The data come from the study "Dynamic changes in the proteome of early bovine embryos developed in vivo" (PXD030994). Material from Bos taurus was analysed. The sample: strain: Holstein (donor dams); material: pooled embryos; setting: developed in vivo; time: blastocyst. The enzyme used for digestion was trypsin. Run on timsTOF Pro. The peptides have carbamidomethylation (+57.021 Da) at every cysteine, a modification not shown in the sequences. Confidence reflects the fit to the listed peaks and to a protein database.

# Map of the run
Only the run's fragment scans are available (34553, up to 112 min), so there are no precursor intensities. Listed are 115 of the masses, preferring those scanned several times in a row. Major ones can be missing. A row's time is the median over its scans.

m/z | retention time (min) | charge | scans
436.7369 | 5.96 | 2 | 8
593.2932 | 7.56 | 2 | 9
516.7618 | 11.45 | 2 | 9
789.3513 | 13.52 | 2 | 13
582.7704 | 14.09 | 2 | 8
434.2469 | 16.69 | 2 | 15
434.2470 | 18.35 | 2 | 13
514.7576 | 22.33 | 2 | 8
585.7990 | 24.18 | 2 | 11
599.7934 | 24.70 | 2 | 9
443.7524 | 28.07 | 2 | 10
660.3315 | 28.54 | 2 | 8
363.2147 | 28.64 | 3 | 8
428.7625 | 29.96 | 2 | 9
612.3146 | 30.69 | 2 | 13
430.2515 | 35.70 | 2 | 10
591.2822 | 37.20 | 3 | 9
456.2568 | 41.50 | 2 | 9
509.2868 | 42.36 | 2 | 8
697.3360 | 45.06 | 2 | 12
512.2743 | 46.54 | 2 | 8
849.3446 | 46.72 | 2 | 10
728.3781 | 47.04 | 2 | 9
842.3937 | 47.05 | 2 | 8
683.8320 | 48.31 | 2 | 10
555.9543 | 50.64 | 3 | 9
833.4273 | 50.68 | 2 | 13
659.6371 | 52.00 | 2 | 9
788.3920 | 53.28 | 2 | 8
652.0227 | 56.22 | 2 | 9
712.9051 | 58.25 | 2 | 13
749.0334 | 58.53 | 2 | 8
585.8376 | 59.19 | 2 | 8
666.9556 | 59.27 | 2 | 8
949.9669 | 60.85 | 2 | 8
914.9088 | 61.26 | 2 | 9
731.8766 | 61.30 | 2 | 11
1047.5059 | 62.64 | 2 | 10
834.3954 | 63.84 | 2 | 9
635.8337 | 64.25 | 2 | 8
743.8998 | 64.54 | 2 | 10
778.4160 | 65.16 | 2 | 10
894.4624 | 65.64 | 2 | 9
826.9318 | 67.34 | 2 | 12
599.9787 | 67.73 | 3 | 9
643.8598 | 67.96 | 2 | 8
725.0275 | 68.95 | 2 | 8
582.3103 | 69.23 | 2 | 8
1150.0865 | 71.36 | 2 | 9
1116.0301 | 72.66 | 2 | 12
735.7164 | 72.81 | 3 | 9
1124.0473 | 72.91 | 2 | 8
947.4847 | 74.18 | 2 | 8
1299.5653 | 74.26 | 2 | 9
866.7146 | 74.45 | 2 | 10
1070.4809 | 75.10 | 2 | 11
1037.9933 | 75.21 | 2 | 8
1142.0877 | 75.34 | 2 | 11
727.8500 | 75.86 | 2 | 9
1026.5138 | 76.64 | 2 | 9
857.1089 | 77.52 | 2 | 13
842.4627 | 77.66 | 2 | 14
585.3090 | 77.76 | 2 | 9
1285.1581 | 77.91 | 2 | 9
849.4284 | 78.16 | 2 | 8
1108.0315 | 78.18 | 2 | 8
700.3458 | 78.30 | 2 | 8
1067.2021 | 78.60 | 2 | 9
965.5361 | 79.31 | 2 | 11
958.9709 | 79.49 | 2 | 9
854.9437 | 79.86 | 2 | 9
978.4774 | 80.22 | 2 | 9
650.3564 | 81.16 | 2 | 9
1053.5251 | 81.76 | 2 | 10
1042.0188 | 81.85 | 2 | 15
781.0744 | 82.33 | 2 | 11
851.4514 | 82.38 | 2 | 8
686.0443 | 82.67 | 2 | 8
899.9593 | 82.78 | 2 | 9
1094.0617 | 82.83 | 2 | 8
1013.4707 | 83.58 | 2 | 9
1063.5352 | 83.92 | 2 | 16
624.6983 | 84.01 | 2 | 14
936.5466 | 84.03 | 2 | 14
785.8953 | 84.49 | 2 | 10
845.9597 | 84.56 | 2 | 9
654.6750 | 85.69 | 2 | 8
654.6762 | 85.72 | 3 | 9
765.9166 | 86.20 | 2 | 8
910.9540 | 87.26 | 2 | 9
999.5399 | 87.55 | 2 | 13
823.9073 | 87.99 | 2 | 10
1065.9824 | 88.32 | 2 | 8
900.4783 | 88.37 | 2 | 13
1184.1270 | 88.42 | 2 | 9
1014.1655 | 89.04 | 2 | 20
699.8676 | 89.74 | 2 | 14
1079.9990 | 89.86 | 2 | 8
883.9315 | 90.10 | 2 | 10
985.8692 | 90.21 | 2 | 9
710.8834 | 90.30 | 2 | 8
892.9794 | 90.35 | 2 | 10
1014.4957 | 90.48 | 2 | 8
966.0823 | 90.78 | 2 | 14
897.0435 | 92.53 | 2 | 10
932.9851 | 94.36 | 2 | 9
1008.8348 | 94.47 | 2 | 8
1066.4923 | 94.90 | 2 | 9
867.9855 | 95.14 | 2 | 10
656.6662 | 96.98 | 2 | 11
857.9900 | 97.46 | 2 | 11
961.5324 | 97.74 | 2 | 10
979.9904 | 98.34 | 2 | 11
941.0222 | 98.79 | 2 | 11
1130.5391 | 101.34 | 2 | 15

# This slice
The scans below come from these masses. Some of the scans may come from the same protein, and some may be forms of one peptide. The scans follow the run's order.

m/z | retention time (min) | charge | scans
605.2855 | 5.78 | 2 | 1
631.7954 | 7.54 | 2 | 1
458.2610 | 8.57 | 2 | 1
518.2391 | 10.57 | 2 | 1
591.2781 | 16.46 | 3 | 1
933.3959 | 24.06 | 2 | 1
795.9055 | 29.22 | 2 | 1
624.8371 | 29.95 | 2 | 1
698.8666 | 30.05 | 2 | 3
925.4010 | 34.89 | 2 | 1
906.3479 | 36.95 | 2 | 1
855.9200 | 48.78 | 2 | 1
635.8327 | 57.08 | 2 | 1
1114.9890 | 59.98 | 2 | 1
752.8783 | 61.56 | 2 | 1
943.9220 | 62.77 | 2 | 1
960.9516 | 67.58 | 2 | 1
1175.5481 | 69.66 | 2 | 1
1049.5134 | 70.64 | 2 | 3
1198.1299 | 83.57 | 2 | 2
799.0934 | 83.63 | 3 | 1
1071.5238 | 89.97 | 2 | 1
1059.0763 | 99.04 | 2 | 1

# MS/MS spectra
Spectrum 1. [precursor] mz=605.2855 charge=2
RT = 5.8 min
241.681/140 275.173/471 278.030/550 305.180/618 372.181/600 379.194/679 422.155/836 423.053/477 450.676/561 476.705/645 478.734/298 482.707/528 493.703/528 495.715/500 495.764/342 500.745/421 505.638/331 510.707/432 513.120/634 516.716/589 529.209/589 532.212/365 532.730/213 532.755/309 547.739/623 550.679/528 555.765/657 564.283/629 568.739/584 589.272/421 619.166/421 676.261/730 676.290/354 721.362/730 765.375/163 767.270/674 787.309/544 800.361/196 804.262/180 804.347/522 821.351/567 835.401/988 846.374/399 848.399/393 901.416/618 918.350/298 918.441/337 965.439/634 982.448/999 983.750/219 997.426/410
Assignments: y2 (275.173), y6 (721.362), y7 (835.401), y8 (982.448), b7 (821.351), y3-NH3 (372.181), y8-CH4SO (918.441), y9-NH3++ (532.755), b5-NH3 (529.209), b7-NH3 (804.347)
Ranking:
1. QVM[+15.9949]NGFQNQK (99%)

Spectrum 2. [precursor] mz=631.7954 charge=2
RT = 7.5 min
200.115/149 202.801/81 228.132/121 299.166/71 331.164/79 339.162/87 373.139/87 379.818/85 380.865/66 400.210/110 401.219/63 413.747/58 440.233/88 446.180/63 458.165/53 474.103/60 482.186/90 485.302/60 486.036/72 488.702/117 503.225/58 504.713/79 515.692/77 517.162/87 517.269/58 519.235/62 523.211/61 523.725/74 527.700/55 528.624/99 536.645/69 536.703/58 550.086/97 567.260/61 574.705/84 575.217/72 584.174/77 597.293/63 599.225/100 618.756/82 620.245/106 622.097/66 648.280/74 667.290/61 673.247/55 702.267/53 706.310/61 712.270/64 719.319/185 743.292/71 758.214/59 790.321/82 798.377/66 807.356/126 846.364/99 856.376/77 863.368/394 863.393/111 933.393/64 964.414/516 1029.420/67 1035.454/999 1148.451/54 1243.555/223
Assignments: y4 (519.235), y5 (648.280), y6 (719.319), y8 (863.368), y9 (964.414), y10 (1035.454), b2 (228.132), b3 (299.166), b4 (400.210), b7-H2O (597.293)
Ranking:
1. NIATGSAENEEK (99%)

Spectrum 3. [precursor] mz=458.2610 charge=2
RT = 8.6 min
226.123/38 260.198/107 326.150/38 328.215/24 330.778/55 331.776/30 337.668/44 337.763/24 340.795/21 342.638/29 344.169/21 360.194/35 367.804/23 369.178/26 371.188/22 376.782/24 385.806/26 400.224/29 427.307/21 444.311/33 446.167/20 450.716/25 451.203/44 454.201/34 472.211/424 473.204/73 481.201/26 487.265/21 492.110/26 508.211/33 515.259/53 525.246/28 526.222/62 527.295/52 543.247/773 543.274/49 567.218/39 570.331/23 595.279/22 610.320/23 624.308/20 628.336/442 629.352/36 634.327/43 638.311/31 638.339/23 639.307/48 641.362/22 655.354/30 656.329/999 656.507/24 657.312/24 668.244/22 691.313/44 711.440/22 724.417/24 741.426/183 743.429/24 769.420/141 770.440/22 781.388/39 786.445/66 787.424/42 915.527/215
Assignments: y2 (260.198), y4 (444.311), b4 (472.211), b5 (543.247), b6 (656.329), b7 (769.420), b4-H2O (454.201), b5-H2O (525.246), b5-NH3 (526.222), b6-H2O (638.311), b6-NH3 (639.307), a6 (628.336), internal ADAI (371.188)
Ranking:
1. ERADAIIK (85%)
2. anything else (15%)

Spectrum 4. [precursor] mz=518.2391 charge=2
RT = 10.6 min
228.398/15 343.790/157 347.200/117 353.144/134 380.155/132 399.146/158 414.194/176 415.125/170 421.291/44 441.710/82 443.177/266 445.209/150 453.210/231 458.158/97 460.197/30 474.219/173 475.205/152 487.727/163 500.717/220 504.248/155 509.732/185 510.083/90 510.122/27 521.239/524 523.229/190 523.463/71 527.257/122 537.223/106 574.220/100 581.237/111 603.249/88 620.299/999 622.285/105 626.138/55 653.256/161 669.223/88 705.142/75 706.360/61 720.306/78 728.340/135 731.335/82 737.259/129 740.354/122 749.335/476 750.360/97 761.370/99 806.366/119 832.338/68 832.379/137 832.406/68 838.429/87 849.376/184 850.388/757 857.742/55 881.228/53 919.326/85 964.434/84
Assignments: y5 (521.239), y6 (620.299), y8 (850.388), y9 (964.434), y7-H2O (731.335), y8-H2O (832.379), y9-NH3++ (474.219), b4-NH3 (399.146), parent-NH3++ (509.732)
Ranking:
1. ANTEVGDMAK (90%)

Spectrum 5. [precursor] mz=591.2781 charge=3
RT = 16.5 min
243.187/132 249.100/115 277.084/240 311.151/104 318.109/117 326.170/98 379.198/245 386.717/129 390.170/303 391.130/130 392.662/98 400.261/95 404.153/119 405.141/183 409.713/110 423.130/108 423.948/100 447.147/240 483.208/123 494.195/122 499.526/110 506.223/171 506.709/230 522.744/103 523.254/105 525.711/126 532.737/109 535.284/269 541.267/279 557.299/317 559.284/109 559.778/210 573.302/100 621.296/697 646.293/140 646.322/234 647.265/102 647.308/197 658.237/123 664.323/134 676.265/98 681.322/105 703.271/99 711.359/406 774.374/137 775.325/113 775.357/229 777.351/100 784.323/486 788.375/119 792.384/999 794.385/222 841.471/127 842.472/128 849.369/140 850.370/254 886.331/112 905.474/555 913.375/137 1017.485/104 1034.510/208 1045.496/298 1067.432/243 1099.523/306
Assignments: no assignments
Ranking: no reliable match

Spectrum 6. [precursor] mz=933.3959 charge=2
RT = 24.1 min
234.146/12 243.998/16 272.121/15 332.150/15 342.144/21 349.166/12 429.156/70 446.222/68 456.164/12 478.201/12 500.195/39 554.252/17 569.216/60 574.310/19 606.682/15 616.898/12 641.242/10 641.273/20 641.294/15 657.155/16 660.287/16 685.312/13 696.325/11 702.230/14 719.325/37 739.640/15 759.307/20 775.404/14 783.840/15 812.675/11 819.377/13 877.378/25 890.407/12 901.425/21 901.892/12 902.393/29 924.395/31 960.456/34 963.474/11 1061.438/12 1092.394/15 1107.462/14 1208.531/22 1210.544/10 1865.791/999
Assignments: y2 (234.146), y3 (349.166), y4 (446.222), y5 (574.310), y9 (960.456), y10++ (554.252), y11 (1208.531), y14++ (719.325), y15++ (783.840), y16++ (819.377), b4 (429.156), b5 (500.195), b8 (759.307), b11 (1092.394), y3-NH3 (332.150), b6-H2O (569.216), a3 (272.121), parent-H2O++ (924.395), parent (1865.791)
Ranking:
1. [+42.0106]-ADAEASATM[+15.9949]ADEAKPDSK (99%)

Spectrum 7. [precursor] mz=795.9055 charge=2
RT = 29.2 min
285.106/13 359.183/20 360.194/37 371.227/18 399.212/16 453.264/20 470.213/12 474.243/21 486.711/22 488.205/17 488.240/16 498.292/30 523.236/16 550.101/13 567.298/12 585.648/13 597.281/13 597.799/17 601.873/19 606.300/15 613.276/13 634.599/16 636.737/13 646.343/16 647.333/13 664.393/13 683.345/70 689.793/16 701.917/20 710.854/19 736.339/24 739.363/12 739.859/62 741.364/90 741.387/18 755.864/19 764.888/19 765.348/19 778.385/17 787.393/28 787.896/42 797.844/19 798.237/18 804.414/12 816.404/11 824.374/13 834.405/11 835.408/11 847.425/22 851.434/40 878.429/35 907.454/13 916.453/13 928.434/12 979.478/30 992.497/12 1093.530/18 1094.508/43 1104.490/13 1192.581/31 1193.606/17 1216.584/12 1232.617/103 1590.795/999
Assignments: y4 (488.240), y7 (741.387), y8 (878.429), y9 (979.478), y10 (1093.530), y11 (1192.581), y12++ (646.343), y13++ (710.854), y14++ (739.363), b5 (498.292), b9 (907.454), b12 (1232.617), y4-H2O (470.213), parent-NH3++ (787.393), parent (1590.795), parent-NH3++ iso1 (787.896)
Ranking:
1. LGEVVNTHGPVEPDK (99%)

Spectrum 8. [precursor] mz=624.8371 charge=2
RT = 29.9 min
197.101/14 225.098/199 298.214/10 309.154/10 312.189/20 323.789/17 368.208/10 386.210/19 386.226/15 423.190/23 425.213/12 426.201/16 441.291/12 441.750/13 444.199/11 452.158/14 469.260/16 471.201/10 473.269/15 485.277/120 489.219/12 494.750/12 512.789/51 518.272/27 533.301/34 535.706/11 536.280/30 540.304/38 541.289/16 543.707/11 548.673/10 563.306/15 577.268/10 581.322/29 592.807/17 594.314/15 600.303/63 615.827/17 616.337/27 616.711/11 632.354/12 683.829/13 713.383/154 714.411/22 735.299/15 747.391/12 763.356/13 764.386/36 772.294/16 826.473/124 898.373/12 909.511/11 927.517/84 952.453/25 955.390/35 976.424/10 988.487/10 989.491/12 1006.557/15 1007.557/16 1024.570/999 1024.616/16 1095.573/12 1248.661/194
Assignments: y3 (386.210), y4 (485.277), y5 (600.303), y6 (713.383), y7 (826.473), y8 (927.517), y9 (1024.570), y9++ (512.789), y10++ (581.322), b2 (225.098), b4 (423.190), b5 (536.280), b7 (764.386), y8-H2O (909.511), y9-H2O (1006.557), y9-NH3 (1007.557), b5-H2O (518.272), a2 (197.101), parent-H2O++ (615.827), parent (1248.661), internal PTI (312.189)
Ranking:
1. SHPTILDVPNR (99%)

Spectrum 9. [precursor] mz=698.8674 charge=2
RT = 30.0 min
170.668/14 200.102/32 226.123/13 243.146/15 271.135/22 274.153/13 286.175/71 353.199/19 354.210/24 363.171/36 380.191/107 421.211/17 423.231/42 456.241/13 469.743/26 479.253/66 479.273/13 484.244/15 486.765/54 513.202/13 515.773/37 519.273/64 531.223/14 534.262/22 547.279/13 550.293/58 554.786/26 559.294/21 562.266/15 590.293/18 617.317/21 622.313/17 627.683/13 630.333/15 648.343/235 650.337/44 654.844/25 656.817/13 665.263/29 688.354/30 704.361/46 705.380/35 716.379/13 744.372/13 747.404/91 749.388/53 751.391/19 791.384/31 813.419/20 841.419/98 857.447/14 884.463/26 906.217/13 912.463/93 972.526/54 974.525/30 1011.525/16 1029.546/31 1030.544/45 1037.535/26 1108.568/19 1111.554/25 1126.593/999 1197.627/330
Assignments: y3 (286.175), y4 (423.231), y6 (648.343), y7 (747.404), y9 (972.526), y9++ (486.765), y10 (1029.546), y11 (1126.593), y12 (1197.627), b2 (200.102), b3 (271.135), b7 (650.337), b8 (749.388), b11 (1111.554), y5-NH3 (534.262), y13-NH3++ (654.844), b11-H2O++ (547.279), a3 (243.146), internal PGPQ (380.191), internal PQVPQ (550.293), internal PQHPV (559.294)
Ranking:
1. AQAPGPQVPQHPVA (99%)

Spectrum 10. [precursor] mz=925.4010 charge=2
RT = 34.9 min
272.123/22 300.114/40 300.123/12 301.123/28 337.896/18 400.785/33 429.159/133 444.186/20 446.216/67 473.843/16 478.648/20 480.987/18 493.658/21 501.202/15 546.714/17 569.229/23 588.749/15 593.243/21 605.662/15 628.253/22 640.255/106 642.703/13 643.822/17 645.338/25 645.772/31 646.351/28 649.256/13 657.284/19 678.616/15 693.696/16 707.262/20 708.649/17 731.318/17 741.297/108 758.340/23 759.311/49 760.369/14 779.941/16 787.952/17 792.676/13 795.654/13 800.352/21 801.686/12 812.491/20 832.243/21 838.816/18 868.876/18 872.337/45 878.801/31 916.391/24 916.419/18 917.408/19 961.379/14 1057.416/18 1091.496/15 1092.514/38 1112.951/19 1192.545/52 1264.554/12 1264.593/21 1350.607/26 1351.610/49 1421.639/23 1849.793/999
Against scan 6, this peptide measures about 15.99 Da lighter. The peaks in common include that scan's b4, b8 and y4. Moved by the same mass: that scan's y11 to 1192.545.
Assignments: y4 (446.216), y10 (1091.496), y11 (1192.545), y13 (1350.607), y14 (1421.639), y17++ (868.876), b3 (300.123), b4 (429.159), b8 (759.311), b10 (961.379), b7-H2O (640.255), b8-H2O (741.297), b9-H2O (872.337), a3 (272.123), a8 (731.318), parent-H2O++ (916.391), parent (1849.793), internal PDS (300.114)
Ranking:
1. [+42.0106]-ADAEASATMADEAKPDSK (90%)

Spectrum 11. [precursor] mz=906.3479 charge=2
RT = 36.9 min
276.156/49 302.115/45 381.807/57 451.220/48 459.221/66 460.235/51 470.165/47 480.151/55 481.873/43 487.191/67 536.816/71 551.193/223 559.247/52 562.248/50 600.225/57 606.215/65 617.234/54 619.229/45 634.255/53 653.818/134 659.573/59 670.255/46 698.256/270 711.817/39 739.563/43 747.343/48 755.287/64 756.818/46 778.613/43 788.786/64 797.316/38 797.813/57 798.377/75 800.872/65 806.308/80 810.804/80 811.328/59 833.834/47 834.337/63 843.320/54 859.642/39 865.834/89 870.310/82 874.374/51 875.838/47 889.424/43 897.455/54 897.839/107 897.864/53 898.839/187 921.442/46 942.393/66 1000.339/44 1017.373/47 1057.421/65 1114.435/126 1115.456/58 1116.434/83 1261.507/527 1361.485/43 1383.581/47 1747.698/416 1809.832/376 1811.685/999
Assignments: y3 (451.220), y7 (942.393), y8 (1057.421), y9 (1114.435), y10 (1261.507), b4 (480.151), b5 (551.193), b6 (698.256), b7 (755.287), b8 (870.310), b12 (1361.485), y4-H2O (562.248), b9-NH3 (1000.339), parent-NH3++ (897.839), parent (1811.685)
Ranking:
1. MAM[+31.9898]NAFGDM[+15.9949]TNEEFR (20%)
2. M[+31.9898]AMNAFGDM[+15.9949]TNEEFR (20%)
3. anything else (60%)

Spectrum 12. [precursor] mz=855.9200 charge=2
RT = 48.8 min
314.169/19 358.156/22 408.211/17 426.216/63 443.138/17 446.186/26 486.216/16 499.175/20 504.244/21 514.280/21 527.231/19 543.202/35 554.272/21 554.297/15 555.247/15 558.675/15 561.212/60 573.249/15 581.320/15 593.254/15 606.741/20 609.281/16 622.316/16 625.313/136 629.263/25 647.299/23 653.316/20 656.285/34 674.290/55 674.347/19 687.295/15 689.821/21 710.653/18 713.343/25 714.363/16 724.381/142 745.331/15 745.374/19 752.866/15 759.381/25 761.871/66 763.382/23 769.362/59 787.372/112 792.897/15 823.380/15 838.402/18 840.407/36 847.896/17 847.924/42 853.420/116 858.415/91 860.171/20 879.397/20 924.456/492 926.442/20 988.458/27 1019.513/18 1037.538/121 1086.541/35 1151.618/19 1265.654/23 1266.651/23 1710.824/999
Assignments: y4 (426.216), y5 (554.272), y6 (625.313), y7 (724.381), y8 (853.420), y9 (924.456), y10 (1037.538), y12 (1265.654), y14++ (761.871), b4 (446.186), b5 (561.212), b6 (674.290), b7 (787.372), b8 (858.415), b10 (1086.541), y10-H2O (1019.513), y14-H2O++ (752.866), b5-H2O (543.202), b6-H2O (656.285), b7-H2O (769.362), b8-H2O (840.407), a7 (759.381), parent (1710.824), internal LAE (314.169), internal EDL (358.156), internal QEDL (486.216), y12 iso1 (1266.651)
Ranking:
1. TSQEDLLAEVAQGHGR (99%)

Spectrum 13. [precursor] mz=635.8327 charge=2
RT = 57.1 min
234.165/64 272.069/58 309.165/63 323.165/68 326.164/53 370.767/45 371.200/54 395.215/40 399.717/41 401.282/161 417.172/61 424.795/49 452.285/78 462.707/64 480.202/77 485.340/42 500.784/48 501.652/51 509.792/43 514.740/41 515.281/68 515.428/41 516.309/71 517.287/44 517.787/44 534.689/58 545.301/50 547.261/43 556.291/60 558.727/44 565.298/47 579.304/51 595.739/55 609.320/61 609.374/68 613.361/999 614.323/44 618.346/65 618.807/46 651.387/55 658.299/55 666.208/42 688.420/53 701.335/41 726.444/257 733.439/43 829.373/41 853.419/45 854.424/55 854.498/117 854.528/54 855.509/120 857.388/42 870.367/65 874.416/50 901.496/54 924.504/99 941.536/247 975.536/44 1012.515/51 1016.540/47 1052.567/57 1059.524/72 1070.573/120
Assignments: y3 (401.282), y4 (516.309), y5 (613.361), y6 (726.444), y7 (854.498), y8 (941.536), y9 (1070.573), b6 (658.299), b8 (870.367), y8-NH3 (924.504), y9-H2O (1052.567), y7 iso1 (855.509)
Ranking:
1. AEESQLPDILR (99%)

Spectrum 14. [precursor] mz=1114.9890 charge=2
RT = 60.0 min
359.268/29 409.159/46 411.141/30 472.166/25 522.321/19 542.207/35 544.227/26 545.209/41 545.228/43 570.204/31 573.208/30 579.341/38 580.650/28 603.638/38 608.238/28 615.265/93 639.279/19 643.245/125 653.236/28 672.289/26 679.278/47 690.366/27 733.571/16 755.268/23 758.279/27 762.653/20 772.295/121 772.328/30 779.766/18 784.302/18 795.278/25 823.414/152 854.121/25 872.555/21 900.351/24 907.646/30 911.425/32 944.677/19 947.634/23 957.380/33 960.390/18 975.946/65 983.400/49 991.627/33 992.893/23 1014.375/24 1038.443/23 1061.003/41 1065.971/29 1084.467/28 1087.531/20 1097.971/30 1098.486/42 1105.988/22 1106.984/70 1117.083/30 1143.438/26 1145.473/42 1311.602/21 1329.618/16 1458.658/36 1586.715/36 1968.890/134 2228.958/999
Assignments: y3 (359.268), y4 (522.321), y5 (579.341), y7 (823.414), y9 (1087.531), y12 (1329.618), y14 (1586.715), b3 (409.159), b5 (643.245), b6 (772.295), b7 (900.351), b8 (957.380), b9 (1014.375), y6-H2O (690.366), y12-H2O (1311.602), y17-NH3++ (975.946), parent-H2O++ (1105.988), parent (2228.958), internal CFYA (542.207)
Ranking:
1. TCFYAEQGGQTYDEGYLVK (99%)

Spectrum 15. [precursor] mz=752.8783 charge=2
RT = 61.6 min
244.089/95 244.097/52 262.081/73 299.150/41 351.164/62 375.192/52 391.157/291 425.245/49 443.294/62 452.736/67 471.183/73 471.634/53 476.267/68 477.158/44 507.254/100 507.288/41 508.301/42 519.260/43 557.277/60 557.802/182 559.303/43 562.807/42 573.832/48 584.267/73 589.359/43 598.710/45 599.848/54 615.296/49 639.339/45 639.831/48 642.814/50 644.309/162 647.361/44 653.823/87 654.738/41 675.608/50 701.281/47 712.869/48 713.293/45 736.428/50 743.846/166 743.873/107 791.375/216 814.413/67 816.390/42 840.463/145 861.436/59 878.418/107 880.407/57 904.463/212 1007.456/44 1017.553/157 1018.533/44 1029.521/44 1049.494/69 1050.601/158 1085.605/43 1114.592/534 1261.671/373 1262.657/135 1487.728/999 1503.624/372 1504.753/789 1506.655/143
Assignments: y3 (351.164), y5 (507.254), y6 (644.309), y7 (791.375), y8 (904.463), y8++ (452.736), y9 (1017.553), y10 (1114.592), y10++ (557.802), y11 (1261.671), b2 (244.089), b3 (391.157), b7 (861.436), y8-CH4SO (840.463), y10-CH4SO (1050.601), b4-NH3 (471.183), b5-NH3 (584.267), b9-H2O++ (519.260), b11-NH3++ (642.814), parent-H2O++ (743.873), parent (1504.753)
Ranking:
1. QDFPIIFHGVM[+15.9949]GK (99%)

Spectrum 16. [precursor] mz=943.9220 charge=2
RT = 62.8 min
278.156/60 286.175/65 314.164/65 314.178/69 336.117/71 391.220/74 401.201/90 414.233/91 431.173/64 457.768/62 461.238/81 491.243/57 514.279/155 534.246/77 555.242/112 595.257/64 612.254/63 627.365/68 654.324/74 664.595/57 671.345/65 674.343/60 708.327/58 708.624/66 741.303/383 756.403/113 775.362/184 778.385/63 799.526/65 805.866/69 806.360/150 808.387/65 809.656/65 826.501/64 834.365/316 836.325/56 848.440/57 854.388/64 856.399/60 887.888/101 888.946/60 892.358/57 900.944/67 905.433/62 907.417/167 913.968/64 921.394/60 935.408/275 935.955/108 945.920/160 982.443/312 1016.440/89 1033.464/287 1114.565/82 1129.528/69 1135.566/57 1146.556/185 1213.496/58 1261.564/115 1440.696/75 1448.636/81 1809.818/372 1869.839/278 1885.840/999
Assignments: y6 (674.343), y7 (834.365), y9 (1033.464), y10 (1146.556), y14++ (805.866), b4 (555.242), b5 (612.254), b6 (741.303), b7 (854.388), b8 (982.443), b10 (1213.496), y9-NH3 (1016.440), y10-NH3 (1129.528), parent-NH3++ (935.408), internal YDG (336.117)
Ranking:
1. LYYDGELQACADVVDR (99%)

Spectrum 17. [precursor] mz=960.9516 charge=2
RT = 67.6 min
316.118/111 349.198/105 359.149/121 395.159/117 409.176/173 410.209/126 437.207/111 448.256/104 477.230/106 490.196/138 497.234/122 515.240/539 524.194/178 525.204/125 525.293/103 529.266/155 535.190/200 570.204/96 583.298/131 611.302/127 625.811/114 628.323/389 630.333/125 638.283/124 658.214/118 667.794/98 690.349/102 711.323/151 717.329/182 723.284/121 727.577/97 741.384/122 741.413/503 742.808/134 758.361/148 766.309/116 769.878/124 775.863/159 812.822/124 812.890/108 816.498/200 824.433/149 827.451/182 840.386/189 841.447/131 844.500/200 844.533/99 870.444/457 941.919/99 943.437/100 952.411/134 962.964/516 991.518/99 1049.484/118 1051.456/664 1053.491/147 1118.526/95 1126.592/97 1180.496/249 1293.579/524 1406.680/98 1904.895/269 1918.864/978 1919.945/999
Assignments: y3 (409.176), y4 (524.194), y6 (766.309), y9 (1051.456), y10 (1180.496), y11 (1293.579), y12 (1406.680), b5 (515.240), b6 (628.323), b7 (741.413), b8 (870.444), y11-H2O++ (638.283), b5-H2O (497.234), b6-NH3 (611.302)
Ranking:
1. SEVQAIIESTPELDM[+15.9949]DK (90%)

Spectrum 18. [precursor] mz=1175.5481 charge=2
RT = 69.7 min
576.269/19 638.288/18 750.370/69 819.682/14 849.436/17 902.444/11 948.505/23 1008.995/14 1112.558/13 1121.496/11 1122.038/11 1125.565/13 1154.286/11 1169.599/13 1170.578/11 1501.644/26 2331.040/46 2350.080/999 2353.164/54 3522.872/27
Assignments: y5 (576.269), y14 (1501.644), b7 (750.370), b8 (849.436), b9 (948.505), parent (2350.080)
Ranking:
1. DLDHGVLVVGYGFEGTDSNNNK (60%)
2. anything else (40%)

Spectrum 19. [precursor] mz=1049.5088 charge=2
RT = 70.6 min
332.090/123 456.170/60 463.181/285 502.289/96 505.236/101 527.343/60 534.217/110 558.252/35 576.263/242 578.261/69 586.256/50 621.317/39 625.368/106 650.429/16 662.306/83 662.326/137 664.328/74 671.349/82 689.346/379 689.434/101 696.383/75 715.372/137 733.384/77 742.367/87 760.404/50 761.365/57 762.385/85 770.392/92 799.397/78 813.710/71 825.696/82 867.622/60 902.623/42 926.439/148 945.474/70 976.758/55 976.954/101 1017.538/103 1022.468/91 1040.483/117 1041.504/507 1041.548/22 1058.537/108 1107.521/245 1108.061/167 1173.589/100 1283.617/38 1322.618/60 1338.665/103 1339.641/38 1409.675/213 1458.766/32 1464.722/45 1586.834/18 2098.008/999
Assignments: y4 (502.289), y5 (662.326), y7 (926.439), y8 (1040.483), y11 (1338.665), y12 (1409.675), b4 (463.181), b5 (576.263), b6 (689.346), b7 (760.404), b9 (945.474), b10 (1058.537), y8-H2O (1022.468), b3-H2O (332.090), b5-H2O (558.252), b6-H2O (671.349), b7-H2O (742.367), b8-H2O (799.397), b10-NH3 (1041.548), parent (2098.008)
Ranking:
1. M[+15.9949]DSLLIAGQINTYCQNIK (99%)

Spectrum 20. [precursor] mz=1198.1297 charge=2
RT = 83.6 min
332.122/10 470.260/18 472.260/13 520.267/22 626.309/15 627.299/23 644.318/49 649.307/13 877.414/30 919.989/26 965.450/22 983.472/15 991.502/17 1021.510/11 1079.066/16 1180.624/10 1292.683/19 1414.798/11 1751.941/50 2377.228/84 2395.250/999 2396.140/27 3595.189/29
Assignments: y6 (520.267), y7 (649.307), y9 (877.414), y17 (1751.941), y18++ (919.989), b4 (470.260), b6 (644.318), b9 (983.472), b12 (1292.683), b6-H2O (626.309), b6-NH3 (627.299), b9-H2O (965.450), parent (2395.250)
Ranking:
1. QLIDSSPNQPLVILEVESGASAK (90%)

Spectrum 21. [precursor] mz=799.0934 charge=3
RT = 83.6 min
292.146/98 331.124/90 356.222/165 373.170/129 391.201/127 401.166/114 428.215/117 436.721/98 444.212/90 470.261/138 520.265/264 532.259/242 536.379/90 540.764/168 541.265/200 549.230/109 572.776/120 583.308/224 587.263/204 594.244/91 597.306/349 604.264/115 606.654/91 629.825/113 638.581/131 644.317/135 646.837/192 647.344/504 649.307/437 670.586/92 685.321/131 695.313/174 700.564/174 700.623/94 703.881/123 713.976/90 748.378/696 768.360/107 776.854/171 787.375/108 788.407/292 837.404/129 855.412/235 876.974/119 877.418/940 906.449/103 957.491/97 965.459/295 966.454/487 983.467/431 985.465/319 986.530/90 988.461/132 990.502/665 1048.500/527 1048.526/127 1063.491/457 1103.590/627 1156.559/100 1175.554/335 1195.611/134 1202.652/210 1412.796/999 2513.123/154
The same neutral mass as scan 20, in a different charge state and at about the same time. Recurring here: scan 20's b4, b6, b9, y6, y7 and y9.
Assignments: y6 (520.265), y7 (649.307), y8 (748.378), y9 (877.418), y10 (990.502), y11 (1103.590), y12 (1202.652), y14 (1412.796), b4 (470.261), b6 (644.317), b8 (855.412), b9 (983.467), b8-H2O (837.404), b9-H2O (965.459), b9-NH3 (966.454), b10-NH3 (1063.491), internal VESG (373.170), internal PLVIL (536.379)
Ranking:
1. QLIDSSPNQPLVILEVESGASAK (99%)

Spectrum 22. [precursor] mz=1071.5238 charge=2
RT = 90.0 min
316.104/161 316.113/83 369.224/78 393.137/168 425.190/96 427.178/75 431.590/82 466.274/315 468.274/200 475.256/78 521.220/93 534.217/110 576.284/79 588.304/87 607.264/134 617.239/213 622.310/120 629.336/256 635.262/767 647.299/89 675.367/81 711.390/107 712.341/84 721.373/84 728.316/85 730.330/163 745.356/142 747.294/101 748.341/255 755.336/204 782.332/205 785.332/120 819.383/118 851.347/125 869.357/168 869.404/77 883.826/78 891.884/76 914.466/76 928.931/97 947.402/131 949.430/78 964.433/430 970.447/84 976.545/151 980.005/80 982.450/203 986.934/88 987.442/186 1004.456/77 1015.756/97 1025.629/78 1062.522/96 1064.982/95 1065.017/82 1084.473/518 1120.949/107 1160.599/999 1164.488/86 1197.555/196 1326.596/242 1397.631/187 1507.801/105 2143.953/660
Assignments: y3 (369.224), y4 (466.274), y5 (629.336), y10 (1160.599), y13 (1507.801), b3 (393.137), b5 (635.262), b6 (782.332), b7 (869.357), b8 (982.450), b7-H2O (851.347), b8-H2O (964.433), a5 (607.264), parent-H2O++ (1062.522), internal YDLE (521.220)
Ranking:
1. NYDLEFSLPLGTYYPPPR (90%)

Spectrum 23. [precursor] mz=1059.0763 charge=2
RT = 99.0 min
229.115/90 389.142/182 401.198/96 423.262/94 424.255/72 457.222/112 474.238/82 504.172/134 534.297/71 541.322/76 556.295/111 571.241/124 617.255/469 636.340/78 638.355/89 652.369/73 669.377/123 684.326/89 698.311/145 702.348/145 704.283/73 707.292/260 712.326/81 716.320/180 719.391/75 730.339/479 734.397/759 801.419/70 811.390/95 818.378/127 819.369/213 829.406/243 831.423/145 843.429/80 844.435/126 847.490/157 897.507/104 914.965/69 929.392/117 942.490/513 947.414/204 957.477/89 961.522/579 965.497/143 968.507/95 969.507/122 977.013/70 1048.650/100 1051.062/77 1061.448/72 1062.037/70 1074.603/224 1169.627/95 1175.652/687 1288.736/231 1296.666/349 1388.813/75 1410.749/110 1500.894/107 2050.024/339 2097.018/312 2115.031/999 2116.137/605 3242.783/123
Assignments: y6 (734.397), y7 (847.490), y8 (961.522), y9 (1074.603), y10 (1175.652), y11 (1288.736), y13 (1500.894), b3 (389.142), b5 (617.255), b6 (730.339), b7 (829.406), b8 (942.490), b6-H2O (712.326), b7-H2O (811.390), internal DLDL (457.222), internal CDLD (504.172)
Ranking:
1. LCDLDLVITLNIPFETLK (98%)

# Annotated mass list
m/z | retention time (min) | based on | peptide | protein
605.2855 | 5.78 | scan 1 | QVM[+15.9949]NGFQNQK | CTSL (or a close relative)
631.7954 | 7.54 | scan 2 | NIATGSAENEEK | SPAG9
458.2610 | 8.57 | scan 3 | ERADAIIK | TKTL1
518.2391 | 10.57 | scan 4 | ANTEVGDMAK | AK4
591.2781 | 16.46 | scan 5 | no label | -
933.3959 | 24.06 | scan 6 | [+42.0106]-ADAEASATM[+15.9949]ADEAKPDSK | TKTL1
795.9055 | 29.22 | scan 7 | LGEVVNTHGPVEPDK | NMT1
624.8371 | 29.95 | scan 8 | SHPTILDVPNR | MOV10
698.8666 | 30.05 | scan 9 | AQAPGPQVPQHPVA | OOEP
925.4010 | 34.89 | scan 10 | [+42.0106]-ADAEASATMADEAKPDSK | TKTL1
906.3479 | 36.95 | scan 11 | MAM[+31.9898]NAFGDM[+15.9949]TNEEFR (only a guess) | CTSL (or a close relative), if the peptide is right
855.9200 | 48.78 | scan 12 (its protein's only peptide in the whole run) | TSQEDLLAEVAQGHGR | ZC3H14 (rests on one peptide)
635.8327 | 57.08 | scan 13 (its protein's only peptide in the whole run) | AEESQLPDILR | OGFOD1 (rests on one peptide)
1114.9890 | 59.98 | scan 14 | TCFYAEQGGQTYDEGYLVK | AARS1
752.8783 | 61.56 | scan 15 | QDFPIIFHGVM[+15.9949]GK | MOV10
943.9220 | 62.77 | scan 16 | LYYDGELQACADVVDR | MOV10
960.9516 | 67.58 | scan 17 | SEVQAIIESTPELDM[+15.9949]DK | SPAG9
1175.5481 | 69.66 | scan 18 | DLDHGVLVVGYGFEGTDSNNNK (uncertain) | CTSL (or a close relative), if the peptide is right
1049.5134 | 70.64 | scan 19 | M[+15.9949]DSLLIAGQINTYCQNIK | EIF3H
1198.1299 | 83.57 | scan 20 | QLIDSSPNQPLVILEVESGASAK | AARS1
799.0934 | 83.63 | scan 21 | QLIDSSPNQPLVILEVESGASAK | AARS1
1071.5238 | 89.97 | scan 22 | NYDLEFSLPLGTYYPPPR | MOV10
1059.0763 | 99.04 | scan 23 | LCDLDLVITLNIPFETLK | AK4

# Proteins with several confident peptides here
- Scans 2 and 17: 2 peptides of C-Jun-amino-terminal kinase-interacting protein 4 (SPAG9, A0A3Q1NAH5). These scans cover residues 313-341 of its 1320 residues.
- Scans 3, 6 and 10: 2 peptides of Transketolase-like protein 1 (TKTL1, Q2NL26). These scans cover residues 2-19 and 239-246 of its 596 residues.
- Scans 4 and 23: 2 peptides of Adenylate kinase 4, mitochondrial (AK4, Q0VCP1). These scans cover residues 46-55 and 103-120 of its 223 residues.
- Scans 8, 15, 16 and 22: 4 peptides of Putative helicase MOV-10 (MOV10, Q0V8H6). These scans cover residues 282-299, 734-760 and 772-784 of its 1003 residues.
- Scans 14, 20 and 21: 2 peptides of Alanine--tRNA ligase (AARS1, A0AAA9T5V4). These scans cover residues 599-617 and 914-936 of its 1035 residues.